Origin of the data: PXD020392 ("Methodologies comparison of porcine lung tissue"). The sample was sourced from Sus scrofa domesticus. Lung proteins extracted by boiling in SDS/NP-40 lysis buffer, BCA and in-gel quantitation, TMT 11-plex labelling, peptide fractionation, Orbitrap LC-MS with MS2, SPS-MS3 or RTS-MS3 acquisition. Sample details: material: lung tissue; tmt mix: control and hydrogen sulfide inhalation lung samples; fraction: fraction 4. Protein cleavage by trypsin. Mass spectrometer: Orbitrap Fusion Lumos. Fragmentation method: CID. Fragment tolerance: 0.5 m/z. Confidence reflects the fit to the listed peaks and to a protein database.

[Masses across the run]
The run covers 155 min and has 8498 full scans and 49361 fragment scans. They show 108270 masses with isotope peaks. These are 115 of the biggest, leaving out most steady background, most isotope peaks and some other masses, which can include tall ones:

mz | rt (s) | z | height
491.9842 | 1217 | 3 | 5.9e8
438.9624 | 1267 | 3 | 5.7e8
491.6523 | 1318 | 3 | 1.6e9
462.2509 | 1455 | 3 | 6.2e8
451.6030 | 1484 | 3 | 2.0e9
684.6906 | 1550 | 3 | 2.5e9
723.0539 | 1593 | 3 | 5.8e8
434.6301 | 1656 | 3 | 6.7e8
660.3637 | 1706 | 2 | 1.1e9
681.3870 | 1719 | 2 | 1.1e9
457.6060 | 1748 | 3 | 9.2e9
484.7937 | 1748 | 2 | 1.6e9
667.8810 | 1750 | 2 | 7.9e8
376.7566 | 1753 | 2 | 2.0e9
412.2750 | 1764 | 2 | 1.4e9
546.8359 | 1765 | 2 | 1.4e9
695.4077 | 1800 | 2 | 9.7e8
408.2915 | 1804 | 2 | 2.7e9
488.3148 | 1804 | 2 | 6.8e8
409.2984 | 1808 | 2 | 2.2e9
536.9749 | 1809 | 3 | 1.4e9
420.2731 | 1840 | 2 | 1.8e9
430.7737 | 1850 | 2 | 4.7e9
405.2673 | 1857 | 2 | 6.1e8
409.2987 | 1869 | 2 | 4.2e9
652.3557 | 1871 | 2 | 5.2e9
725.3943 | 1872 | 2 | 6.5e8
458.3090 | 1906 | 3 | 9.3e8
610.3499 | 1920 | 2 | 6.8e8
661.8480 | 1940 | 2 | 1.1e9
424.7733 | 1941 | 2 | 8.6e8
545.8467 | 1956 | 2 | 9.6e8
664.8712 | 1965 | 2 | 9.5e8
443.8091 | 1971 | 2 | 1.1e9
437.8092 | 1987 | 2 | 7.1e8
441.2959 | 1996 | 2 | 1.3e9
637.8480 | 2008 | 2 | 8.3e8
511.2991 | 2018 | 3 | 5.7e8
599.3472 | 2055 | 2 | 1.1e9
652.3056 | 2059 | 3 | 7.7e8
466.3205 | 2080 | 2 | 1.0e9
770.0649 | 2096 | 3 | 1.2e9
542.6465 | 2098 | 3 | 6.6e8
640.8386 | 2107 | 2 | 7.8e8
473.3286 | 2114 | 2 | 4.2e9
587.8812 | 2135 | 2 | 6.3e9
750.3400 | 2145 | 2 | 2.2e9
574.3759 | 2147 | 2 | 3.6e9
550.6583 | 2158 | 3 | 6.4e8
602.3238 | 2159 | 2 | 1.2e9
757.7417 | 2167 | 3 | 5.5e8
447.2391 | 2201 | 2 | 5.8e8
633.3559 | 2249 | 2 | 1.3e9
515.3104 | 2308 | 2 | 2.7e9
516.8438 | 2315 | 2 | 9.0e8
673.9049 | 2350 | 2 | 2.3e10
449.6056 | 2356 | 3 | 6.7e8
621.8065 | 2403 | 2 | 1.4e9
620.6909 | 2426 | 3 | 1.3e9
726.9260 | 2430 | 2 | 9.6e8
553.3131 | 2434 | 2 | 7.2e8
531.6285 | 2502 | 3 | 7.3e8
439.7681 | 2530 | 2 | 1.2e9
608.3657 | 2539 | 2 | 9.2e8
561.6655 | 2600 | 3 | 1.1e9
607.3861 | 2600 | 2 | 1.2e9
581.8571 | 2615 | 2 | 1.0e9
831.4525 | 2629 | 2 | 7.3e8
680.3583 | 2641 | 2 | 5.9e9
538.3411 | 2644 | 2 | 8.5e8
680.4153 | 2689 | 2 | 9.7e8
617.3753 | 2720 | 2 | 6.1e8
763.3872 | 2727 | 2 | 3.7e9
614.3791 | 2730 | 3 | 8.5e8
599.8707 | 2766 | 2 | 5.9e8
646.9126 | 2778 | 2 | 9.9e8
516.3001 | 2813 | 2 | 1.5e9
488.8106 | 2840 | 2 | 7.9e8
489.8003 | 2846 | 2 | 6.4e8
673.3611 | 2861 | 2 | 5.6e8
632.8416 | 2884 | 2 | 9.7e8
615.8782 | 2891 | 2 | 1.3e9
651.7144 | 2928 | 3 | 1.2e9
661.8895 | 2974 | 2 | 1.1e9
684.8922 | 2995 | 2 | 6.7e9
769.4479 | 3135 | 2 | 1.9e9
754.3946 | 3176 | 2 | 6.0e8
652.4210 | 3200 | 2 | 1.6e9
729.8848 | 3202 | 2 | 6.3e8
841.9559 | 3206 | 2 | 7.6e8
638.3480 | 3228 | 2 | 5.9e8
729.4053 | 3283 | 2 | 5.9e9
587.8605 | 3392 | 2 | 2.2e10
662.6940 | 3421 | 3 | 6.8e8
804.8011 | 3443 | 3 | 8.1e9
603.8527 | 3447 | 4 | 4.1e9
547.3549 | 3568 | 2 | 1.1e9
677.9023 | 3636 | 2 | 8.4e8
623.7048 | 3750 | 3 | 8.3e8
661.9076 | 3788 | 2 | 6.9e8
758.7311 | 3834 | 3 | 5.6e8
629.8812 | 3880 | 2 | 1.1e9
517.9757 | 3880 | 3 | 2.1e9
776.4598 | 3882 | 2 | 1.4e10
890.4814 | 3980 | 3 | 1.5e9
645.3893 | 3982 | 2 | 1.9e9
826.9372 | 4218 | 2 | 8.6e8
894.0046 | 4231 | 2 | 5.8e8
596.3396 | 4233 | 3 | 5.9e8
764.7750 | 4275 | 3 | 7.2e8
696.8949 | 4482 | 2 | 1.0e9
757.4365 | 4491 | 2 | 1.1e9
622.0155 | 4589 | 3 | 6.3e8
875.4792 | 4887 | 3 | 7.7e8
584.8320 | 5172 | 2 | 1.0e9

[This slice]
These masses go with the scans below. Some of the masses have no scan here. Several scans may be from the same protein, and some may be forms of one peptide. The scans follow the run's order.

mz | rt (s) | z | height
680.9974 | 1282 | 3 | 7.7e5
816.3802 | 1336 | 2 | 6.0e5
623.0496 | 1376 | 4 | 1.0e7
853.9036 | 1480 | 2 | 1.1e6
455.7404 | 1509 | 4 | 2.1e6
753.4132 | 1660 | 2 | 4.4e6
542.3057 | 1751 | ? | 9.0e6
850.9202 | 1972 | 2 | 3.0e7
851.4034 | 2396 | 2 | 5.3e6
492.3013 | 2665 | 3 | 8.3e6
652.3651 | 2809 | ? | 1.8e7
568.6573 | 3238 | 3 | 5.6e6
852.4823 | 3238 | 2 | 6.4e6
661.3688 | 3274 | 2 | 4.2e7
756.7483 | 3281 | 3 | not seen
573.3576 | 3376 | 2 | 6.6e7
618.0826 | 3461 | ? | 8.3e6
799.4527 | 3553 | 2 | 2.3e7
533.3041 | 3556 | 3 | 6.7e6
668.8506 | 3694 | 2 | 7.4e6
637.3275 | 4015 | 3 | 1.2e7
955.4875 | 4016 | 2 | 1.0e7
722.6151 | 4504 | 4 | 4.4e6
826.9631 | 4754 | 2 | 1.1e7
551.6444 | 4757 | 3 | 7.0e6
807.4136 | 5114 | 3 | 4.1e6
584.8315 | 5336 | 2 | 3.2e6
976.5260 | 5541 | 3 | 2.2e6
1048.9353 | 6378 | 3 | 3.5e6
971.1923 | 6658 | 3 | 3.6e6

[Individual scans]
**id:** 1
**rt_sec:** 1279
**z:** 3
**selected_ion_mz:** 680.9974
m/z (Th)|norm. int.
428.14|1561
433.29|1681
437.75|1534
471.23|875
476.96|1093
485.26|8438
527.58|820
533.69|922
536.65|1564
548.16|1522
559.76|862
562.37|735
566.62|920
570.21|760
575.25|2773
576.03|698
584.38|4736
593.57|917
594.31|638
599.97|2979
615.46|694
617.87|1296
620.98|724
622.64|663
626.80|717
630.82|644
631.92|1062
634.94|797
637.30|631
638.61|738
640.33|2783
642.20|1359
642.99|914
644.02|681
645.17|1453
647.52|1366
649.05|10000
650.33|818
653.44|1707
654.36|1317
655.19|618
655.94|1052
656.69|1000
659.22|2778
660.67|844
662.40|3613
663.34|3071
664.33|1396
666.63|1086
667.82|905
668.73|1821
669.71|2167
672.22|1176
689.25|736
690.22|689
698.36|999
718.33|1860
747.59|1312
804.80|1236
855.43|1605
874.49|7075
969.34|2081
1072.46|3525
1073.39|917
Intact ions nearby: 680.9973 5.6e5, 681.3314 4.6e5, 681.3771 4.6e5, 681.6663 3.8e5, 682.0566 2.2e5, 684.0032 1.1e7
Candidates: {"(+229.16)-AAC(+57.02)ADHNPTPNDDGK(+229.16)": 0.99}
Source protein: Golgin subfamily A member 5 (GOLGA5, A0A8D0N3I4)
Assignments:
428.14  b6(2+)
433.29  y2
437.75  y6(2+)
485.26  b7(2+)
533.69  b8(2+)
584.38  b9(2+)
662.40  y10(2+)
663.34  y4
664.33  y4 isotope
718.33  b5
747.59  b12(2+)
804.80  b13(2+)
855.43  b6
874.49  y6
969.34  b7
1072.46  y8
1073.39  y8 isotope

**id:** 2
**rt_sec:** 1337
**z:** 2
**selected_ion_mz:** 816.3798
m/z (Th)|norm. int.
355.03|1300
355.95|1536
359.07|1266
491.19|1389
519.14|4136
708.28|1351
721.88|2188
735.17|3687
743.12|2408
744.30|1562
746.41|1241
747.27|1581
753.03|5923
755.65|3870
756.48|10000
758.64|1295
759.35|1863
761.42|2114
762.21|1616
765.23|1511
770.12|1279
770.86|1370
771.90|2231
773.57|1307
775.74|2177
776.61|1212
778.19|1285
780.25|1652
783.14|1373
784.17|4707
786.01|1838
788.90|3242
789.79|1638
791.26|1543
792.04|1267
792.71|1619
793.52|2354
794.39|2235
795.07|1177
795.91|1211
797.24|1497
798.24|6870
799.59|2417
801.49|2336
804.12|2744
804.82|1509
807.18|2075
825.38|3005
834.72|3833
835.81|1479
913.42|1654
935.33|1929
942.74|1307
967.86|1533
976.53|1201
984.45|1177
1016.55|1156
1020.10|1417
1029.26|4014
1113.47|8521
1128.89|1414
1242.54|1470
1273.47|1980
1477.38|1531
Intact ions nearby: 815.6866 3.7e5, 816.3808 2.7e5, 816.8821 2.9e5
Candidates: {"(+229.16)-EC(+57.02)PPAEAEEQSR": 0.99}
Source protein: Malonyl-CoA decarboxylase, mitochondrial (A0A480IDH9)
Assignments:
359.07  b1
491.19  a2
519.14  y4 or b2
784.17  b5
807.18  precursor-H2O(2+)
913.42  b6
984.45  b7
1113.47  y10
1242.54  b9
1273.47  y11

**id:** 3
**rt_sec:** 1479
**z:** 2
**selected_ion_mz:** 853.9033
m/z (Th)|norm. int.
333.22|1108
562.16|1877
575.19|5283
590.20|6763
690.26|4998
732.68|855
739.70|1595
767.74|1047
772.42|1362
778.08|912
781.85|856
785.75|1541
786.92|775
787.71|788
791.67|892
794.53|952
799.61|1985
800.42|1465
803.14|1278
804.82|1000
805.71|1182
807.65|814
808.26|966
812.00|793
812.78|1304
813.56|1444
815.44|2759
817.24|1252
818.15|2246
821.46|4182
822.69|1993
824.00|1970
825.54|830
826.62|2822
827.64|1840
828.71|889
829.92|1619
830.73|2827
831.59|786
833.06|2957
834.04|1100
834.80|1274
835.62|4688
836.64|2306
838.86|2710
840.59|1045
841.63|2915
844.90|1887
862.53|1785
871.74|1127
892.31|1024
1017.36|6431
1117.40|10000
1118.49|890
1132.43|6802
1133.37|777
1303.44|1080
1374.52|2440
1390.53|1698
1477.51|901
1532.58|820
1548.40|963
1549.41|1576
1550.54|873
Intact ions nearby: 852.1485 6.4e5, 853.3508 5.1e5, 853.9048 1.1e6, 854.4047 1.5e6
Candidates: {"(+229.16)-SSGEPQSDDIEASR": 0.99}
Source protein: Ubiquitin-protein ligase E3A (A0A8D1L4H0)
Assignments:
333.22  y3
562.16  a4
575.19  y5
590.20  b4
690.26  y6
815.44  b6
844.90  precursor-H2O(2+)
892.31  y8
1017.36  b8
1117.40  y10
1118.49  y10 isotope
1132.43  b9
1133.37  b9 isotope
1303.44  y12
1374.52  b11
1390.53  y13
1532.58  b13

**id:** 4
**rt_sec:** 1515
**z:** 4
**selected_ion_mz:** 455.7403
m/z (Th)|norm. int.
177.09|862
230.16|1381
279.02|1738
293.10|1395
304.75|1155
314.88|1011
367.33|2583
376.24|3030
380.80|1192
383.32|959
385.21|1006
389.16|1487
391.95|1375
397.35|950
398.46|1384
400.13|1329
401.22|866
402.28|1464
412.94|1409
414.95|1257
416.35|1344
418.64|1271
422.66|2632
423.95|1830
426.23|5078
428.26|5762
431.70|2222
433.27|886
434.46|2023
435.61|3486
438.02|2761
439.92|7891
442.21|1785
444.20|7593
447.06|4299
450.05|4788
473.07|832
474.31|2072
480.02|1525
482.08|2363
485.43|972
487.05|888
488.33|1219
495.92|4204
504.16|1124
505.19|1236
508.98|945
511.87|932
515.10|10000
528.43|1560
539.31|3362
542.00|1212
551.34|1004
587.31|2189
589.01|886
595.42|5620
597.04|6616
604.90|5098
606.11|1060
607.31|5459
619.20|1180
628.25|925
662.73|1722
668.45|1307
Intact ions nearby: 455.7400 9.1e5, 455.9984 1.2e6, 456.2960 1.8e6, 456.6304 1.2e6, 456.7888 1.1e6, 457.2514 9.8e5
Candidates: {"(+229.16)-NSM(+15.99)NHIIHIDQPR": 0.85, "none of these": 0.15}
Source protein: Neprilysin (A0A8D2ADQ3)
Assignments:
400.13  y3
439.92  y7(2+)
515.10  y4
528.43  b7(2+)
597.04  b8(2+)
628.25  y5

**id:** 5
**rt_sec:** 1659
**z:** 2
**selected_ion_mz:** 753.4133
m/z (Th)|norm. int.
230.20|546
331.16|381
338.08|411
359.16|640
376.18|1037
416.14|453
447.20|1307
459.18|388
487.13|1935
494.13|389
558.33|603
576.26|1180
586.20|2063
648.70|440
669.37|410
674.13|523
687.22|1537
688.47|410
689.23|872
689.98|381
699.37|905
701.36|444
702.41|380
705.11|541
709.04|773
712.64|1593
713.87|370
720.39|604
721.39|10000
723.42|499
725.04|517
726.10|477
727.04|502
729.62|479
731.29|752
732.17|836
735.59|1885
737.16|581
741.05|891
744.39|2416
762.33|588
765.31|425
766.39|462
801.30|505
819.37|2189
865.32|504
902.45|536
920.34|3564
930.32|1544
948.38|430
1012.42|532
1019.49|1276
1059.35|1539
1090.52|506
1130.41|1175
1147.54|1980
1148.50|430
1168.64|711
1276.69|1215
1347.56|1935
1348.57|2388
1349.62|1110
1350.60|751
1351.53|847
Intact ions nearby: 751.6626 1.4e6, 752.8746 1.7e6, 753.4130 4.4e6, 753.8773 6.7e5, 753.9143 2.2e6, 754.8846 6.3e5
Candidates: {"(+229.16)-EGAVTGGEEAK(+229.16)": 0.99}
Source protein: Down syndrome cell adhesion molecule (CHD2, A0A0B8RW01)
Assignments:
331.16  a1
376.18  y1
416.14  b2
447.20  y2
459.18  a3
487.13  b3
576.26  y3
586.20  b4
669.37  b5-H2O
687.22  b5
762.33  y5
819.37  y6
920.34  y7
930.32  b8
1019.49  y8
1059.35  b9
1090.52  y9
1130.41  b10
1147.54  y10
1148.50  y10 isotope

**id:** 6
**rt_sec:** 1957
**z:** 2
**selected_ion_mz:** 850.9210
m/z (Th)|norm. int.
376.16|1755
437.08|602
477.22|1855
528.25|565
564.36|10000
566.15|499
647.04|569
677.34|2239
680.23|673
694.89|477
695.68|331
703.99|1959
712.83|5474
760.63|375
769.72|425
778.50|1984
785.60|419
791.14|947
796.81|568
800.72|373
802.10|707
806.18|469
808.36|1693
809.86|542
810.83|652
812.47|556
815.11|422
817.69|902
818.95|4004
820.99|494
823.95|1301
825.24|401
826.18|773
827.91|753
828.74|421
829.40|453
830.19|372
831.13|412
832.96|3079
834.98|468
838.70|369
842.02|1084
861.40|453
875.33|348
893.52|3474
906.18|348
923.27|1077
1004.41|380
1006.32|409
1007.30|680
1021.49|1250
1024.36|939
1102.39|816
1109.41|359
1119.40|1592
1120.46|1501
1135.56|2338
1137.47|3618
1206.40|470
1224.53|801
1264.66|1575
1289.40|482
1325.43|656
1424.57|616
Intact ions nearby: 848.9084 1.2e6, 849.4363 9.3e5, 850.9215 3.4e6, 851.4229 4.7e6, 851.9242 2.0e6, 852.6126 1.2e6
Candidates: {"YIC(+57.02)ENQDTISTK(+229.16)": 0.99}
Source protein: Albumin (ALB, P08835)
Assignments:
376.16  y1
437.08  b3
477.22  y2
564.36  y3
566.15  b4
677.34  y4
680.23  b5
703.99  y10-H2O(2+)
712.83  y10(2+)
778.50  y5
808.36  b6
842.02  precursor-H2O(2+)
893.52  y6
923.27  b7
1006.32  b8-H2O
1007.30  b8-NH3
1021.49  y7
1024.36  b8
1119.40  b9-H2O
1135.56  y8
1137.47  b9
1206.40  b10-H2O
1224.53  b10
1264.66  y9
1325.43  b11
1424.57  y10

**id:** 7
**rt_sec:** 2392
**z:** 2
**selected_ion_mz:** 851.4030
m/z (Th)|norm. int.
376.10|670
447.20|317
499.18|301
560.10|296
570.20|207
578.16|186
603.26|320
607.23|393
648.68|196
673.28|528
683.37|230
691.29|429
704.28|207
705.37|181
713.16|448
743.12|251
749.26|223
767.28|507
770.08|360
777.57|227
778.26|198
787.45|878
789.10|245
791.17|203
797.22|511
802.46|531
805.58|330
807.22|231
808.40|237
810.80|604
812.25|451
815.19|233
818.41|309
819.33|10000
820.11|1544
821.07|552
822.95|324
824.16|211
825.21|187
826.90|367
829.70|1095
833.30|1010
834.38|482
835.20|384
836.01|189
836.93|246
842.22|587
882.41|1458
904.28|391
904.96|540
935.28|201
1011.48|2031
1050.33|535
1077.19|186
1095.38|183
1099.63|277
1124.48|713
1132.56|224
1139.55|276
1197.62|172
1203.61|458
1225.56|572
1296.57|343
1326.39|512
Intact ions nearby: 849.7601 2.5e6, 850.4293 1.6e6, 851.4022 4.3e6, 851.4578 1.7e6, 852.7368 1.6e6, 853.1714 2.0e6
Candidates: {"IYEATLEDC(+57.02)C(+57.02)AK(+229.16)": 0.50, "LYEATLEDC(+57.02)C(+57.02)AK(+229.16)": 0.50}
Source protein: Albumin (ALB, P08835)
Assignments, assuming the first:
376.10  y1
447.20  y2
560.10  b5-H2O
578.16  b5
607.23  y3
673.28  b6-H2O
691.29  b6
749.26  y4-H2O
767.28  y4
802.46  b7-H2O
882.41  y5
935.28  b8
1011.48  y6
1095.38  b9
1124.48  y7
1225.56  y8
1296.57  y9
1326.39  b11

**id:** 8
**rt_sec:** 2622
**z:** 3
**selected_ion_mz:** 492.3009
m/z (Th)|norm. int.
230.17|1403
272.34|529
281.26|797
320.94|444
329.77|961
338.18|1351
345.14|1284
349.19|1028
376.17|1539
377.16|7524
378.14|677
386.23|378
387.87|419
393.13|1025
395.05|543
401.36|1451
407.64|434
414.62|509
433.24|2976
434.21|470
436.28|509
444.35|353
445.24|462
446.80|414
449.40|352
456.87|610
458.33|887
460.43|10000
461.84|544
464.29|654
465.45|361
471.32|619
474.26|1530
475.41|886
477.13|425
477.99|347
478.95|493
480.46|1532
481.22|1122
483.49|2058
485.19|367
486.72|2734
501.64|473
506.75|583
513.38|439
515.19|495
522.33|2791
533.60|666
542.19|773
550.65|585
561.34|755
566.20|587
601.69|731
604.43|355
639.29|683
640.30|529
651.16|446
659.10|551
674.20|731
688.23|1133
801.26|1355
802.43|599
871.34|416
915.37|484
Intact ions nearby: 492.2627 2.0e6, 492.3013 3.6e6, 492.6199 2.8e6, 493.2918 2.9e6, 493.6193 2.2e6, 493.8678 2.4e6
Candidates: {"(+229.16)-TEDIIAVQK(+229.16)": 0.45, "(+229.16)-DTNNLRK(+229.16)R": 0.20, "none of these": 0.35}
Source protein: Neprilysin (A0A8D2ADQ3), if the peptide is right
Assignments, assuming the first:
338.18  y4(2+)
345.14  b4(2+)
376.17  y1
401.36  b5(2+)
460.43  b2
674.20  y4
688.23  b4
801.26  b5
802.43  b5 isotope

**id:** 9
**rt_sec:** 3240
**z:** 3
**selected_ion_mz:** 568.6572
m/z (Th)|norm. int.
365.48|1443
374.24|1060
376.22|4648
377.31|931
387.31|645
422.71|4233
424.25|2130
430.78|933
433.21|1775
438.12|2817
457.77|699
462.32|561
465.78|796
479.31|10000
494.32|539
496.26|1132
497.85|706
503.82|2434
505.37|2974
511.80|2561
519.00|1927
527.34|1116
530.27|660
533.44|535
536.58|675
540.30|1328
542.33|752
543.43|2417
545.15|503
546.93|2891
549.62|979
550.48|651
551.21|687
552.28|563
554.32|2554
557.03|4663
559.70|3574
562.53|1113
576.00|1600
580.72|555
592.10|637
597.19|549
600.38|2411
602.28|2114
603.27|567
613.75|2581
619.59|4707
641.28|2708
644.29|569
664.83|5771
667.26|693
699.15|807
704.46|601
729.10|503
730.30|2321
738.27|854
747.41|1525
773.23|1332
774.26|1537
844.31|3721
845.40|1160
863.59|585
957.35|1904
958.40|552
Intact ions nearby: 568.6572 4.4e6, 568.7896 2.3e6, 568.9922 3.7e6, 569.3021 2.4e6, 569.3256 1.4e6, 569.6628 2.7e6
Candidates: {"(+229.16)-TEALEALQNEK(+229.16)": 0.99}
Source protein: Golgin subfamily A member 5 (GOLGA5, A0A8D0N3I4)
Assignments:
374.24  y4(2+)
376.22  y1
377.31  y1 isotope
387.31  b5(2+)
422.71  b6(2+)
430.78  y5(2+)
479.31  b7(2+)
505.37  y2
543.43  b8(2+)
600.38  b9(2+)
602.28  y3-NH3
603.27  y3-NH3 isotope
619.59  y3
644.29  b4
664.83  b10(2+)
730.30  y4-NH3
747.41  y4
773.23  b5
844.31  b6
845.40  b6 isotope
957.35  b7
958.40  b7 isotope

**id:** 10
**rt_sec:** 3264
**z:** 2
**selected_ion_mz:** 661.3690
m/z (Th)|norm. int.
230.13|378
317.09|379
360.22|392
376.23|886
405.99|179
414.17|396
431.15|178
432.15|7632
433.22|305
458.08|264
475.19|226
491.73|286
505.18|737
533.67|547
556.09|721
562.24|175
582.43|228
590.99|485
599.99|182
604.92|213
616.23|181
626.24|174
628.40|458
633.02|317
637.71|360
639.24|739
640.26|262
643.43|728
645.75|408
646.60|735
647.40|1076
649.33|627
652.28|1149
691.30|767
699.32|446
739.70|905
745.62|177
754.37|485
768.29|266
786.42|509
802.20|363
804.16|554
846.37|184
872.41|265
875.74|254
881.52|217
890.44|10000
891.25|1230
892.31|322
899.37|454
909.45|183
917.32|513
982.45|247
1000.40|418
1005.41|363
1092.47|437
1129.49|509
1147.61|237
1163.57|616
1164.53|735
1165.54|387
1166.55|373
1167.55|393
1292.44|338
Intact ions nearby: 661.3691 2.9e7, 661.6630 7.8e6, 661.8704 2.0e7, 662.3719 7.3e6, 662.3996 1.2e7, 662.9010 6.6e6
Candidates: {"(+229.16)-SDPVASLTFR": 0.99}
Source protein: Dysferlin (A0A8D0WS70)
Assignments:
317.09  b1
414.17  b2-H2O
432.15  b2
433.22  b2 isotope
628.40  b4
652.28  precursor-H2O(2+)
699.32  b5
768.29  b6-H2O
786.42  b6
872.41  y8-H2O
881.52  b7-H2O
890.44  y8
891.25  y8 isotope
899.37  b7
982.45  b8-H2O
1000.40  b8
1005.41  y9
1129.49  b9-H2O
1147.61  b9

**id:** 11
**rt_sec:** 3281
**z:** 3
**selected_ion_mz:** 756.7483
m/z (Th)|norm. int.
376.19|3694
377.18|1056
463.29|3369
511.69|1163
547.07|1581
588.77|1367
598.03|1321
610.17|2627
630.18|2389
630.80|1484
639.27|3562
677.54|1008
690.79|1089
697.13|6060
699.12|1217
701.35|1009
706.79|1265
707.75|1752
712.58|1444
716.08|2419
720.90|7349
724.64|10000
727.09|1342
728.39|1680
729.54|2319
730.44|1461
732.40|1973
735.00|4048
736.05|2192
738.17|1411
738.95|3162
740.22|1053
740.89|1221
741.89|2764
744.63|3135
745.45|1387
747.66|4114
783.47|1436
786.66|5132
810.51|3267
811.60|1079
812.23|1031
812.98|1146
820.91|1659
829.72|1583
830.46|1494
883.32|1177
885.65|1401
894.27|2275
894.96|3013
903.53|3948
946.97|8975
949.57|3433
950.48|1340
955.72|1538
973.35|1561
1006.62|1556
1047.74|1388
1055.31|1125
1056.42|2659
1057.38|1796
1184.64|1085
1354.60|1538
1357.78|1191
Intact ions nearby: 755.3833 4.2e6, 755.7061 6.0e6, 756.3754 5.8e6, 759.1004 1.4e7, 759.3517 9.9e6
Candidates: {"(+229.16)-LTHNDIVATTYLSM(+15.99)SK(+229.16)": 0.99}
Source protein: Dysferlin (A0A8D0WS70)
Assignments:
376.19  y1
377.18  y1 isotope
463.29  y2
511.69  b7(2+)
588.77  y8(2+) or b9-H2O(2+)
598.03  b9(2+)
610.17  y3
639.27  b10-H2O(2+)
697.13  y4
720.90  b11-H2O(2+) or y11-H2O(2+)
786.66  b12(2+)
810.51  y5 or b5
820.91  b13-H2O(2+)
903.53  b14(2+)
946.97  b15(2+)
973.35  y6
1056.42  y7-H2O
1057.38  y7-H2O isotope

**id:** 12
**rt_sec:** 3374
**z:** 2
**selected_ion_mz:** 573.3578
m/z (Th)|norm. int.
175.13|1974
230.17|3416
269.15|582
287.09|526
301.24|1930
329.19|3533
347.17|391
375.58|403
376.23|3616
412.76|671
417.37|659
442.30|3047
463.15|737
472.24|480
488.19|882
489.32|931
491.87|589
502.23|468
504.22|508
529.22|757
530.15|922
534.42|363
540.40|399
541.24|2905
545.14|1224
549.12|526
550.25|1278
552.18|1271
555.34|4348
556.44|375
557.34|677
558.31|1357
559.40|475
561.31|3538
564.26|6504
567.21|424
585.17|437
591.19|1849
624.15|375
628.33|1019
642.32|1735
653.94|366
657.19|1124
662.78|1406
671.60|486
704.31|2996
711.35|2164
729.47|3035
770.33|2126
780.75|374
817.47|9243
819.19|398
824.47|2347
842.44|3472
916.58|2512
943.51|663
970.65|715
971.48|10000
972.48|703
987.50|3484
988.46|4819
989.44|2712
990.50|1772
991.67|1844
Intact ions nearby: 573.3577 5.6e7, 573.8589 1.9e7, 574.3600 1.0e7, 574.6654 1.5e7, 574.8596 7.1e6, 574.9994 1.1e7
Candidates: {"(+229.16)-VLLSSLER": 0.99}
Source protein: C-1-tetrahydrofolate synthase, cytoplasmic (MTHFD1, A0A8D0SJK3)
Assignments:
175.13  y1
301.24  a1
329.19  b1
417.37  y3
442.30  b2
504.22  y4
555.34  b3
556.44  b3 isotope
564.26  precursor-H2O(2+)
591.19  y5
642.32  b4
704.31  y6
711.35  b5-H2O
729.47  b5
817.47  y7
824.47  b6-H2O
842.44  b6
943.51  a7
971.48  b7
972.48  b7 isotope

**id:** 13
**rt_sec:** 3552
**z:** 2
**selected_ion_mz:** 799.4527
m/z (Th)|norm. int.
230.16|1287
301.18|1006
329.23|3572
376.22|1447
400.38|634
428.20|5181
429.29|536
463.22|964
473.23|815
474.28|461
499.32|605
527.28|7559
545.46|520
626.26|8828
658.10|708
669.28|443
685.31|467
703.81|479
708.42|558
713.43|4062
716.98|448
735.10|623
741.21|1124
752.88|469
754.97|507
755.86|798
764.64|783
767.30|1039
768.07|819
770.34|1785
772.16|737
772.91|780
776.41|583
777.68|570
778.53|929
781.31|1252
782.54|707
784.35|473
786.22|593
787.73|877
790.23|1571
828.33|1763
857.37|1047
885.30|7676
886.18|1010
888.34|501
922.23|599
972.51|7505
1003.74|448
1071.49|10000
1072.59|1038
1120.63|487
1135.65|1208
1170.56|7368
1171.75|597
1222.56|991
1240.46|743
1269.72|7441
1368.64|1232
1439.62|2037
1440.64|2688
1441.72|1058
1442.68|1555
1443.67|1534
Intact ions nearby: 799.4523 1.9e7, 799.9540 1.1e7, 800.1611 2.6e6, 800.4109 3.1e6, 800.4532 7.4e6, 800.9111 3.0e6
Candidates: {"(+229.16)-VVVWGSDYSK(+229.16)": 0.99}
Source protein: EMAP like 2 (EML2, A0A4X1VWI6)
Assignments:
301.18  a1
329.23  b1
376.22  y1
400.38  a2
428.20  b2
429.29  b2 isotope
463.22  y2
499.32  a3
527.28  b3
626.26  y3
685.31  a4
713.43  b4
741.21  y4
770.34  b5
790.23  precursor-H2O(2+)
828.33  y5
857.37  b6
885.30  y6
886.18  y6 isotope
972.51  b7
1071.49  y7
1072.59  y7 isotope
1135.65  b8
1170.56  y8
1171.75  y8 isotope
1222.56  b9
1269.72  y9

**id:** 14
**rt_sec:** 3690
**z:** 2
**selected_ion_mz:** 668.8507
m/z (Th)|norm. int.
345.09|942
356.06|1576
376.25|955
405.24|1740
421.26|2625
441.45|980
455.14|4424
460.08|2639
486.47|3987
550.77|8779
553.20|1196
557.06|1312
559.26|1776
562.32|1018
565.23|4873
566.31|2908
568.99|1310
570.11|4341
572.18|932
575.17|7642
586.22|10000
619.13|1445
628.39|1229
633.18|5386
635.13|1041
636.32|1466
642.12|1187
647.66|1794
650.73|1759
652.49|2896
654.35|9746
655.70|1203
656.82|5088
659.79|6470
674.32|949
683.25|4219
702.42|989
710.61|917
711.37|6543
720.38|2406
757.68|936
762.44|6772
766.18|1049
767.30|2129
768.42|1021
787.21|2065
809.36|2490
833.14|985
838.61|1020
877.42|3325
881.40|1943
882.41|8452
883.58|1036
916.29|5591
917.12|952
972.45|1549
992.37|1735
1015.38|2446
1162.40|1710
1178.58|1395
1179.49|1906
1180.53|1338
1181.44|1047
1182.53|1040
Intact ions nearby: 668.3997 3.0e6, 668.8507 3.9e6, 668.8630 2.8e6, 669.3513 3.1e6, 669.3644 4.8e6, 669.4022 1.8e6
Candidates: {"(+229.16)-DDDVIEVFR": 0.99}
Source protein: Bis(monoacylglycero)phosphate synthase CLN5 (A0A480TN51)
Assignments:
345.09  b1
421.26  y3
460.08  b2
557.06  b3-H2O
575.17  b3
659.79  precursor-H2O(2+)
674.32  b4
762.44  y6
787.21  b5
877.42  y7
916.29  b6
917.12  b6 isotope
992.37  y8
1015.38  b7
1162.40  b8

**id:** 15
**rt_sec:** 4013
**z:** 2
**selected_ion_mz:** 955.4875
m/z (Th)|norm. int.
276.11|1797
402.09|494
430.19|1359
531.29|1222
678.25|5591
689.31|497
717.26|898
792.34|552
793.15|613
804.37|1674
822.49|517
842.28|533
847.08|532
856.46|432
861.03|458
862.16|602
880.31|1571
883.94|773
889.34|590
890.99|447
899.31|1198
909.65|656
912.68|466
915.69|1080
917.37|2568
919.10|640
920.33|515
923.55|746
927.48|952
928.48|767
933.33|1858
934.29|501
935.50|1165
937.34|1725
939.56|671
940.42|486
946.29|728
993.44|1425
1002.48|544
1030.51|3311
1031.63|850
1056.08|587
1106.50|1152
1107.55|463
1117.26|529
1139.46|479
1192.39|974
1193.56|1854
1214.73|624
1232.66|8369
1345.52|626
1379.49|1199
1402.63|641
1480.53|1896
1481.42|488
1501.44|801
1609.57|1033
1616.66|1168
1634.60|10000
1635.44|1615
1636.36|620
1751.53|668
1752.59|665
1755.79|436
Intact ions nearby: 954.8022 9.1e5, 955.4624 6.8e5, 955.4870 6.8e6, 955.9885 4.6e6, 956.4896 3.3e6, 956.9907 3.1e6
Candidates: {"(+229.16)-AETWSLLSDSTVDTR": 0.99}
Source protein: Dysferlin (A0A8D0WS70)
Assignments:
276.11  y2
402.09  a2
430.19  b2
531.29  b3
678.25  y6
689.31  a4
717.26  b4
793.15  y7
804.37  b5
880.31  y8
889.34  a6
899.31  b6-H2O
917.37  b6
993.44  y9
1002.48  a7
1030.51  b7
1031.63  b7 isotope
1106.50  y10
1107.55  y10 isotope
1193.56  y11
1232.66  b9
1379.49  y12
1402.63  b11-H2O
1480.53  y13
1481.42  y13 isotope
1609.57  y14
1616.66  b13-H2O
1634.60  b13
1635.44  b13 isotope

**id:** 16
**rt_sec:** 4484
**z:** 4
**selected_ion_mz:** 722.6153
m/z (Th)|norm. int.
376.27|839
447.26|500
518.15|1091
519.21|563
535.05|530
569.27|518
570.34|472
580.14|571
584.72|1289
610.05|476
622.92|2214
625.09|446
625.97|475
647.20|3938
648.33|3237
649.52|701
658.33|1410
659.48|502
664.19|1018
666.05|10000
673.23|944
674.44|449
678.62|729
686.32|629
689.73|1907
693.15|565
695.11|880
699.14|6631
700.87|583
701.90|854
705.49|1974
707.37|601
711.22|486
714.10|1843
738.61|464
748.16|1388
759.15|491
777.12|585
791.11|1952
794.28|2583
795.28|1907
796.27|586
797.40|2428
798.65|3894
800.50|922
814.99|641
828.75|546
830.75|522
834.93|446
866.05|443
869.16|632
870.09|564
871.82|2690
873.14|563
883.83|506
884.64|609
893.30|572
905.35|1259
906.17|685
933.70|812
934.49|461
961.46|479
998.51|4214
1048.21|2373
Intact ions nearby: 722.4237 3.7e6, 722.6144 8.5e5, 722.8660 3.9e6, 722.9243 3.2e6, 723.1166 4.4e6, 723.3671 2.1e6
Candidates: {"(+229.16)-TLLHDTDAGHLSFVEEVFENQTR": 0.95}
Source protein: Dysferlin (A0A8D0WS70)
Assignments:
518.15  y4
622.92  b15(3+)
647.20  y5
666.05  b16(3+)
699.14  y11(2+)
794.28  y6
893.30  y7
905.35  b22(3+)
933.70  b15(2+)

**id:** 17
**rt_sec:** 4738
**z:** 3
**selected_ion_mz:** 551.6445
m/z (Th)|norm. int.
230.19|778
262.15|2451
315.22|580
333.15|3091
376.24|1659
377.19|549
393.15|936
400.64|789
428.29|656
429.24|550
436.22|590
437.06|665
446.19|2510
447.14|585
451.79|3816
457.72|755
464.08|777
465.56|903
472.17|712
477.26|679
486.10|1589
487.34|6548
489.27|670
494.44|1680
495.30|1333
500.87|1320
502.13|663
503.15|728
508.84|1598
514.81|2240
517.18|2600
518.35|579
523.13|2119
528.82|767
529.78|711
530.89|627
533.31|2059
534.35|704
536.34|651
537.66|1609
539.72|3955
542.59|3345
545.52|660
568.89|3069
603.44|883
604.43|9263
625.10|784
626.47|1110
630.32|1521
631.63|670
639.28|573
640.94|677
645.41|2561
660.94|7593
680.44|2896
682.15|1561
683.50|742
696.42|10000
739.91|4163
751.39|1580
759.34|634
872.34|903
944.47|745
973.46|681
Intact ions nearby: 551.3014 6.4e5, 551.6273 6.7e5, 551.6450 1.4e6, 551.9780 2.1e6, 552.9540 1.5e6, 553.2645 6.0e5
Candidates: {"(+229.16)-APLDLYAYALASR": 0.99}
Source protein: Galectin-3-binding protein (A0A8D0T0P5)
Assignments:
262.15  y2
315.22  y3-H2O
333.15  y3
376.24  y7(2+)
428.29  y4-H2O
446.19  y4
447.14  y4 isotope
451.79  b6(2+)
457.72  y8(2+)
487.34  b7(2+)
517.18  y5
518.35  y5 isotope
568.89  b8(2+)
604.43  b9(2+)
626.47  b4
660.94  b10(2+)
680.44  y6
696.42  b11(2+)
739.91  b12(2+)
751.39  y7
973.46  b7

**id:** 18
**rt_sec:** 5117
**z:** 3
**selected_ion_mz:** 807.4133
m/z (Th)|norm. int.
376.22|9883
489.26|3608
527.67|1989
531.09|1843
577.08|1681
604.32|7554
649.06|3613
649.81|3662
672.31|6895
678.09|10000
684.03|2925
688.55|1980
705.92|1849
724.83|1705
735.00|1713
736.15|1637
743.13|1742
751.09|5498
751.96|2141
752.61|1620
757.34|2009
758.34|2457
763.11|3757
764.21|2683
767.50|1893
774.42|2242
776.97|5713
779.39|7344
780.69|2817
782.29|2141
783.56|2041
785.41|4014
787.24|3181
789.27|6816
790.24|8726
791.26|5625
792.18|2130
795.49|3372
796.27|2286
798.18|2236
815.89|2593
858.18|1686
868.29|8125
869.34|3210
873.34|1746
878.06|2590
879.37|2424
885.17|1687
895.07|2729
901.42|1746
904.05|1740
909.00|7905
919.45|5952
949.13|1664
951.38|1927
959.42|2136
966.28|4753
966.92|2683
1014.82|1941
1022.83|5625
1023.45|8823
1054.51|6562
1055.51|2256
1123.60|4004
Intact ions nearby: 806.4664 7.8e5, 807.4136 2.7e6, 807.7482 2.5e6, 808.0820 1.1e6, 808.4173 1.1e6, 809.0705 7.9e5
Candidates: {"(+229.16)-NNVN(+0.98)PVWNEGFEWDLK(+229.16)": 0.35, "(+229.16)-N(+0.98)NVNPVWNEGFEWDLK(+229.16)": 0.30, "(+229.16)-NN(+0.98)VNPVWNEGFEWDLK(+229.16)": 0.30}
Source protein: Dysferlin (A0A8D0WS70)
Assignments, assuming the first:
376.22  y1
489.26  y2
604.32  y3
649.81  b9(2+)
672.31  b4
678.09  b10(2+)
684.03  y9(2+)
776.97  y10(2+)
815.89  b12(2+)
868.29  b6
869.34  b6 isotope
901.42  y5-H2O
909.00  b13(2+)
919.45  y5
966.28  b14(2+)
1023.45  b15(2+)
1054.51  b7
1055.51  b7 isotope
1123.60  y7

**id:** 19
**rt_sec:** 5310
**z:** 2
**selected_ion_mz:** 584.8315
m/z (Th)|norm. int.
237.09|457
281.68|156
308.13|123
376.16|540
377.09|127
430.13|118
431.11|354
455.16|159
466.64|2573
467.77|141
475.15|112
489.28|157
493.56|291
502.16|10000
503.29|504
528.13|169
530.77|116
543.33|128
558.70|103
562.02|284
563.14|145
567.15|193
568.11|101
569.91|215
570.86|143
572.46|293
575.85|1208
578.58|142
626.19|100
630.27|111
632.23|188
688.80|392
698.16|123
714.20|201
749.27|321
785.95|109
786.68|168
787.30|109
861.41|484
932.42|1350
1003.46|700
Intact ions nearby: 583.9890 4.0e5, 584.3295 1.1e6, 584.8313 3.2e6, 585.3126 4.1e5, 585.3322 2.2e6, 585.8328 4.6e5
Candidates: {"(+229.16)-TVLGNFAAF": 0.99}
Source protein: Albumin (ALB, P08835)
Assignments:
237.09  y2
575.85  precursor-H2O(2+)
714.20  b5
861.41  b6
932.42  b7
1003.46  b8

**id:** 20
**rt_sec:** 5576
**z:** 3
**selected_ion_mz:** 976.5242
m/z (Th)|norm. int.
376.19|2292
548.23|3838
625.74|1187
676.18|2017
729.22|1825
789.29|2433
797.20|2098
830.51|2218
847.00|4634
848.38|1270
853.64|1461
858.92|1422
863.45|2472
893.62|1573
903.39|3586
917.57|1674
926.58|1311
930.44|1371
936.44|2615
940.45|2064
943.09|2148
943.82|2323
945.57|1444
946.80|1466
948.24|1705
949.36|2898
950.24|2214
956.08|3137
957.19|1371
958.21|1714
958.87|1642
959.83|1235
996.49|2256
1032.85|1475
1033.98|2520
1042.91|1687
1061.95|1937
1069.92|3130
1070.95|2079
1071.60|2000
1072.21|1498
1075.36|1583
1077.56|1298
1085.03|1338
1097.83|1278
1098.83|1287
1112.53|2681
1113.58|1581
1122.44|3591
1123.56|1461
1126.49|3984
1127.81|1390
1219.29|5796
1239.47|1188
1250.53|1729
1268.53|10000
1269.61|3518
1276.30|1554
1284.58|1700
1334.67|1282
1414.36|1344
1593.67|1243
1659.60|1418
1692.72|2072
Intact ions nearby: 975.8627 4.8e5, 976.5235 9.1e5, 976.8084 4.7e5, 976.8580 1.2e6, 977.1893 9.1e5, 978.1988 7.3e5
Candidates: {"(+229.16)-ALADEPQNSLPDIVIWM(+15.99)LQGDK(+229.16)": 0.99}
Source protein: Dysferlin (A0A8D0WS70)
Assignments:
376.19  y1
548.23  y3
676.18  y4
729.22  b5
789.29  y5
797.20  b13(2+)
830.51  y12(2+)
847.00  b14(2+)
903.39  b15(2+)
930.44  y14(2+)
936.44  y6
996.49  b16(2+)
1069.92  b17(2+)
1122.44  y7
1123.56  y7 isotope
1126.49  b18(2+)
1219.29  b20(2+)
1250.53  b10-H2O
1268.53  b10
1269.61  b10 isotope
1334.67  y9
1593.67  b13
1692.72  b14

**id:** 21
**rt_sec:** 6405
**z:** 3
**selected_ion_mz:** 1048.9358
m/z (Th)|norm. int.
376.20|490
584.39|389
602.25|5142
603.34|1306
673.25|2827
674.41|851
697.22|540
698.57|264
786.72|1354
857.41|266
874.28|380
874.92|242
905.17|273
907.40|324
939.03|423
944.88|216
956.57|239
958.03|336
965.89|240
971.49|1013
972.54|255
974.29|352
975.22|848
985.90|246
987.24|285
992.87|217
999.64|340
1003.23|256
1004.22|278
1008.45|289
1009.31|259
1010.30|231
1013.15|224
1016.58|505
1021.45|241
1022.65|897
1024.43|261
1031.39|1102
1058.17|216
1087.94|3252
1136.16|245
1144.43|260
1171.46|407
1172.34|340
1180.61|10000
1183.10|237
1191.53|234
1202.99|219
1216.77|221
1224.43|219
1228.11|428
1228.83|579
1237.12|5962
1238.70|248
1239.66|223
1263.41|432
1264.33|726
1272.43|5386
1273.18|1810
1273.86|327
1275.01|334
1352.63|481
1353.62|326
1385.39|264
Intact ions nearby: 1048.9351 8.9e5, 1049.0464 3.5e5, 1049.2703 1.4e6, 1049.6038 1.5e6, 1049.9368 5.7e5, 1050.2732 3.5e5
Candidates: {"(+229.16)-ILQLPLDSENPINAEALINAIAPEK(+229.16)": 0.99}
Source protein: C-1-tetrahydrofolate synthase, cytoplasmic (MTHFD1, A0A8D0SJK3)
Assignments:
376.20  y1
602.25  y3
603.34  y3 isotope
673.25  y4
674.41  y4 isotope
786.72  y5
857.41  y6
907.40  b6
939.03  b15(2+)
971.49  y7
972.54  y7 isotope
1022.65  b7
1031.39  b17(2+)
1087.94  b18(2+)
1180.61  b20(2+)
1237.12  b21(2+)
1238.70  b9
1239.66  b9 isotope
1272.43  b22(2+)
1352.63  b10
1353.62  b10 isotope

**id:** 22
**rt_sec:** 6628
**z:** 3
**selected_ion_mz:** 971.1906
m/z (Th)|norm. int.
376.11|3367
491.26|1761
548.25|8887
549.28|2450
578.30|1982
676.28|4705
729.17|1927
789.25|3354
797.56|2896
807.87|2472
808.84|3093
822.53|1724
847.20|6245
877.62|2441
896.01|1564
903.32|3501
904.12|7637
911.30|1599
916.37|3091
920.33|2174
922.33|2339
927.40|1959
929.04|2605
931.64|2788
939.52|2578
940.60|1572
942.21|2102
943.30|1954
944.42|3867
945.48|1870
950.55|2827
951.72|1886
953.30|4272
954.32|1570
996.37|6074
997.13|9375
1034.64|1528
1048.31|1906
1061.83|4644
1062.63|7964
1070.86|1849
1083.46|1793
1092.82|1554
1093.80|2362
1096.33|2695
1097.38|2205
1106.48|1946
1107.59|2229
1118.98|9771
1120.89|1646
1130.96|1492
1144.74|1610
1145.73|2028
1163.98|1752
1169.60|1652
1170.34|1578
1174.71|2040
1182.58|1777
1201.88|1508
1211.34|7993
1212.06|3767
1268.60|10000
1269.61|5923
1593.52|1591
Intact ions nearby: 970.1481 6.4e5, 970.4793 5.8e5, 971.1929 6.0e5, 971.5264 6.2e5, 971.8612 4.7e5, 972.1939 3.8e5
Compared with scan 20, the neutral mass is about 16.00 Da lighter. Shared peaks include scan 20's b13(2+), b14(2+), b15(2+), b16(2+), y1, y3, y4 and y5. Moved by the same mass, divided by the ion's charge: scan 20's b17(2+) to 1061.83, b18(2+) to 1118.98, b20(2+) to 1211.34, y6 to 920.33, y7 to 1106.48.
Candidates: {"(+229.16)-ALADEPQNSLPDIVIWMLQGDK(+229.16)": 0.99}
Source protein: Dysferlin (A0A8D0WS70)
Assignments:
376.11  y1
491.26  y2
548.25  y3
549.28  y3 isotope
676.28  y4
729.17  b5
789.25  y5
797.56  b13(2+)
822.53  y12(2+)
847.20  b14(2+)
903.32  b15(2+)
920.33  y6
922.33  y14(2+)
996.37  b16(2+)
1034.64  y16-H2O(2+)
1061.83  b17(2+)
1106.48  y7
1118.98  b18(2+)
1182.58  b19(2+)
1211.34  b20(2+)
1268.60  b10 or b21(2+)

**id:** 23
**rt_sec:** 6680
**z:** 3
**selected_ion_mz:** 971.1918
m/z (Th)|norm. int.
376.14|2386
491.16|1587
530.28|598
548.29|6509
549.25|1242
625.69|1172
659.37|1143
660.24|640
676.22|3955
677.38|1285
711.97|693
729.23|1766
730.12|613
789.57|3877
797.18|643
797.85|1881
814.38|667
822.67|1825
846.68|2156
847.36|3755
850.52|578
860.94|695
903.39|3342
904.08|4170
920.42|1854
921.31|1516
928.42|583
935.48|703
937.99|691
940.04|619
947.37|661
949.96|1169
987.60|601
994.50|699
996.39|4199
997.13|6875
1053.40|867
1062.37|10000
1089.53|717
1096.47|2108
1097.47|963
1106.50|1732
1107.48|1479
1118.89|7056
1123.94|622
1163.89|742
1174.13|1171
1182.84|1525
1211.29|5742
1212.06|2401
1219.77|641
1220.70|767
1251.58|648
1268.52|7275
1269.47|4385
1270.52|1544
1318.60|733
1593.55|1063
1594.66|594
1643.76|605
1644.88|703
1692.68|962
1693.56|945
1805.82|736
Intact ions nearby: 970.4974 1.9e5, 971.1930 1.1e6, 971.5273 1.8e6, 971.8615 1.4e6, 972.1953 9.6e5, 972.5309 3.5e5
Same precursor as scan 22. Shared peaks include that scan's b20(2+), y1, y2, y3, y4, y6, y7 and y12(2+).
Candidates: {"(+229.16)-ALADEPQNSLPDIVIWMLQGDK(+229.16)": 0.99}
Source protein: Dysferlin (A0A8D0WS70)
Assignments:
376.14  y1
491.16  y2
530.28  y3-H2O
548.29  y3
549.25  y3 isotope
676.22  y4
677.38  y4 isotope
729.23  b5
730.12  b5 isotope
797.85  b13(2+)
822.67  y12(2+)
847.36  b14(2+)
903.39  b15(2+)
920.42  y6
987.60  b16-H2O(2+)
996.39  b16(2+)
1053.40  b17-H2O(2+) or b17-NH3(2+)
1062.37  b17(2+)
1089.53  y7-NH3
1106.50  y7
1107.48  y7 isotope
1118.89  b18(2+)
1182.84  b19(2+)
1211.29  b20(2+)
1251.58  b10-NH3
1268.52  b10 or b21(2+)
1318.60  y9
1643.76  y12
1644.88  y12 isotope
1692.68  b14
1693.56  b14 isotope
1805.82  b15

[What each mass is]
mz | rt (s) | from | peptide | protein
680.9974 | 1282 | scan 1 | (+229.16)-AAC(+57.02)ADHNPTPNDDGK(+229.16) | GOLGA5
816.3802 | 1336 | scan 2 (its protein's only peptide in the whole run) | (+229.16)-EC(+57.02)PPAEAEEQSR | Malonyl-CoA decarboxylase, mitochondrial (A0A480IDH9) (rests on one peptide)
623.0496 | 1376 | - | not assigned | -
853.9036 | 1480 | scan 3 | (+229.16)-SSGEPQSDDIEASR | Ubiquitin-protein ligase E3A (A0A8D1L4H0)
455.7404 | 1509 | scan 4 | (+229.16)-NSM(+15.99)NHIIHIDQPR | Neprilysin (A0A8D2ADQ3)
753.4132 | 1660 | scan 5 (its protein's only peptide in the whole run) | (+229.16)-EGAVTGGEEAK(+229.16) | CHD2 (rests on one peptide)
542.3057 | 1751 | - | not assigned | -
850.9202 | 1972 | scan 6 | YIC(+57.02)ENQDTISTK(+229.16) | ALB
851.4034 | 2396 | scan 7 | IYEATLEDC(+57.02)C(+57.02)AK(+229.16) (I or L uncertain) | ALB
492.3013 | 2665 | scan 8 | (+229.16)-TEDIIAVQK(+229.16) (only a guess) | Neprilysin (A0A8D2ADQ3), if the peptide is right
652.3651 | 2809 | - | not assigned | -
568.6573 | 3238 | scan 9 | (+229.16)-TEALEALQNEK(+229.16) | GOLGA5
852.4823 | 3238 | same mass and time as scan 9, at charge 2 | (+229.16)-TEALEALQNEK(+229.16) | GOLGA5
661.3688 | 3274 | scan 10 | (+229.16)-SDPVASLTFR | Dysferlin (A0A8D0WS70)
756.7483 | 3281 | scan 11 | (+229.16)-LTHNDIVATTYLSM(+15.99)SK(+229.16) | Dysferlin (A0A8D0WS70)
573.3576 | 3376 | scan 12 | (+229.16)-VLLSSLER | MTHFD1
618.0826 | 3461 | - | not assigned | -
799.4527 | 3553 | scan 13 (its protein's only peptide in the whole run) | (+229.16)-VVVWGSDYSK(+229.16) | EML2 (rests on one peptide)
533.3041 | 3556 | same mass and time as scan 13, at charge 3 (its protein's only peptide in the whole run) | (+229.16)-VVVWGSDYSK(+229.16) | EML2 (rests on one peptide)
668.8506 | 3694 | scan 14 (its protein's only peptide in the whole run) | (+229.16)-DDDVIEVFR | Bis(monoacylglycero)phosphate synthase CLN5 (A0A480TN51) (rests on one peptide)
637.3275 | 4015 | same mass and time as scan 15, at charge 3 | (+229.16)-AETWSLLSDSTVDTR | Dysferlin (A0A8D0WS70)
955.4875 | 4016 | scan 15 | (+229.16)-AETWSLLSDSTVDTR | Dysferlin (A0A8D0WS70)
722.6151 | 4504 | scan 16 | (+229.16)-TLLHDTDAGHLSFVEEVFENQTR | Dysferlin (A0A8D0WS70)
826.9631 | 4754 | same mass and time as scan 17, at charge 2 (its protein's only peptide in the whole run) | (+229.16)-APLDLYAYALASR | Galectin-3-binding protein (A0A8D0T0P5) (rests on one peptide)
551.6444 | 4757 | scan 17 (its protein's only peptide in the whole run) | (+229.16)-APLDLYAYALASR | Galectin-3-binding protein (A0A8D0T0P5) (rests on one peptide)
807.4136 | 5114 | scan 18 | (+229.16)-NNVN(+0.98)PVWNEGFEWDLK(+229.16) (site uncertain) | Dysferlin (A0A8D0WS70)
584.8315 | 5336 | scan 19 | (+229.16)-TVLGNFAAF | ALB
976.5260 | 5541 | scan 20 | (+229.16)-ALADEPQNSLPDIVIWM(+15.99)LQGDK(+229.16) | Dysferlin (A0A8D0WS70)
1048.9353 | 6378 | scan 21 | (+229.16)-ILQLPLDSENPINAEALINAIAPEK(+229.16) | MTHFD1
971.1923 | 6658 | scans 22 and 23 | (+229.16)-ALADEPQNSLPDIVIWMLQGDK(+229.16) | Dysferlin (A0A8D0WS70)

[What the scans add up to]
- Scans 1 and 9: 2 peptides of Golgin subfamily A member 5 (GOLGA5, A0A8D0N3I4). These scans cover residues 205-219 and 318-328 of its 730 residues.
- Scans 6, 7 and 19: 3 peptides of Albumin (ALB, P08835). These scans cover residues 286-297, 375-386 and 569-577 of its 607 residues.
- Scans 10, 11, 15, 16, 18, 20, 22 and 23: 6 peptides of Dysferlin (A0A8D0WS70). These scans cover residues 21-30, 41-56, 160-174, 503-518, 815-836 and 971-993 of its 2123 residues.
- Scans 12 and 21: 2 peptides of C-1-tetrahydrofolate synthase, cytoplasmic (MTHFD1, A0A8D0SJK3). These scans cover residues 98-122 and 355-362 of its 982 residues.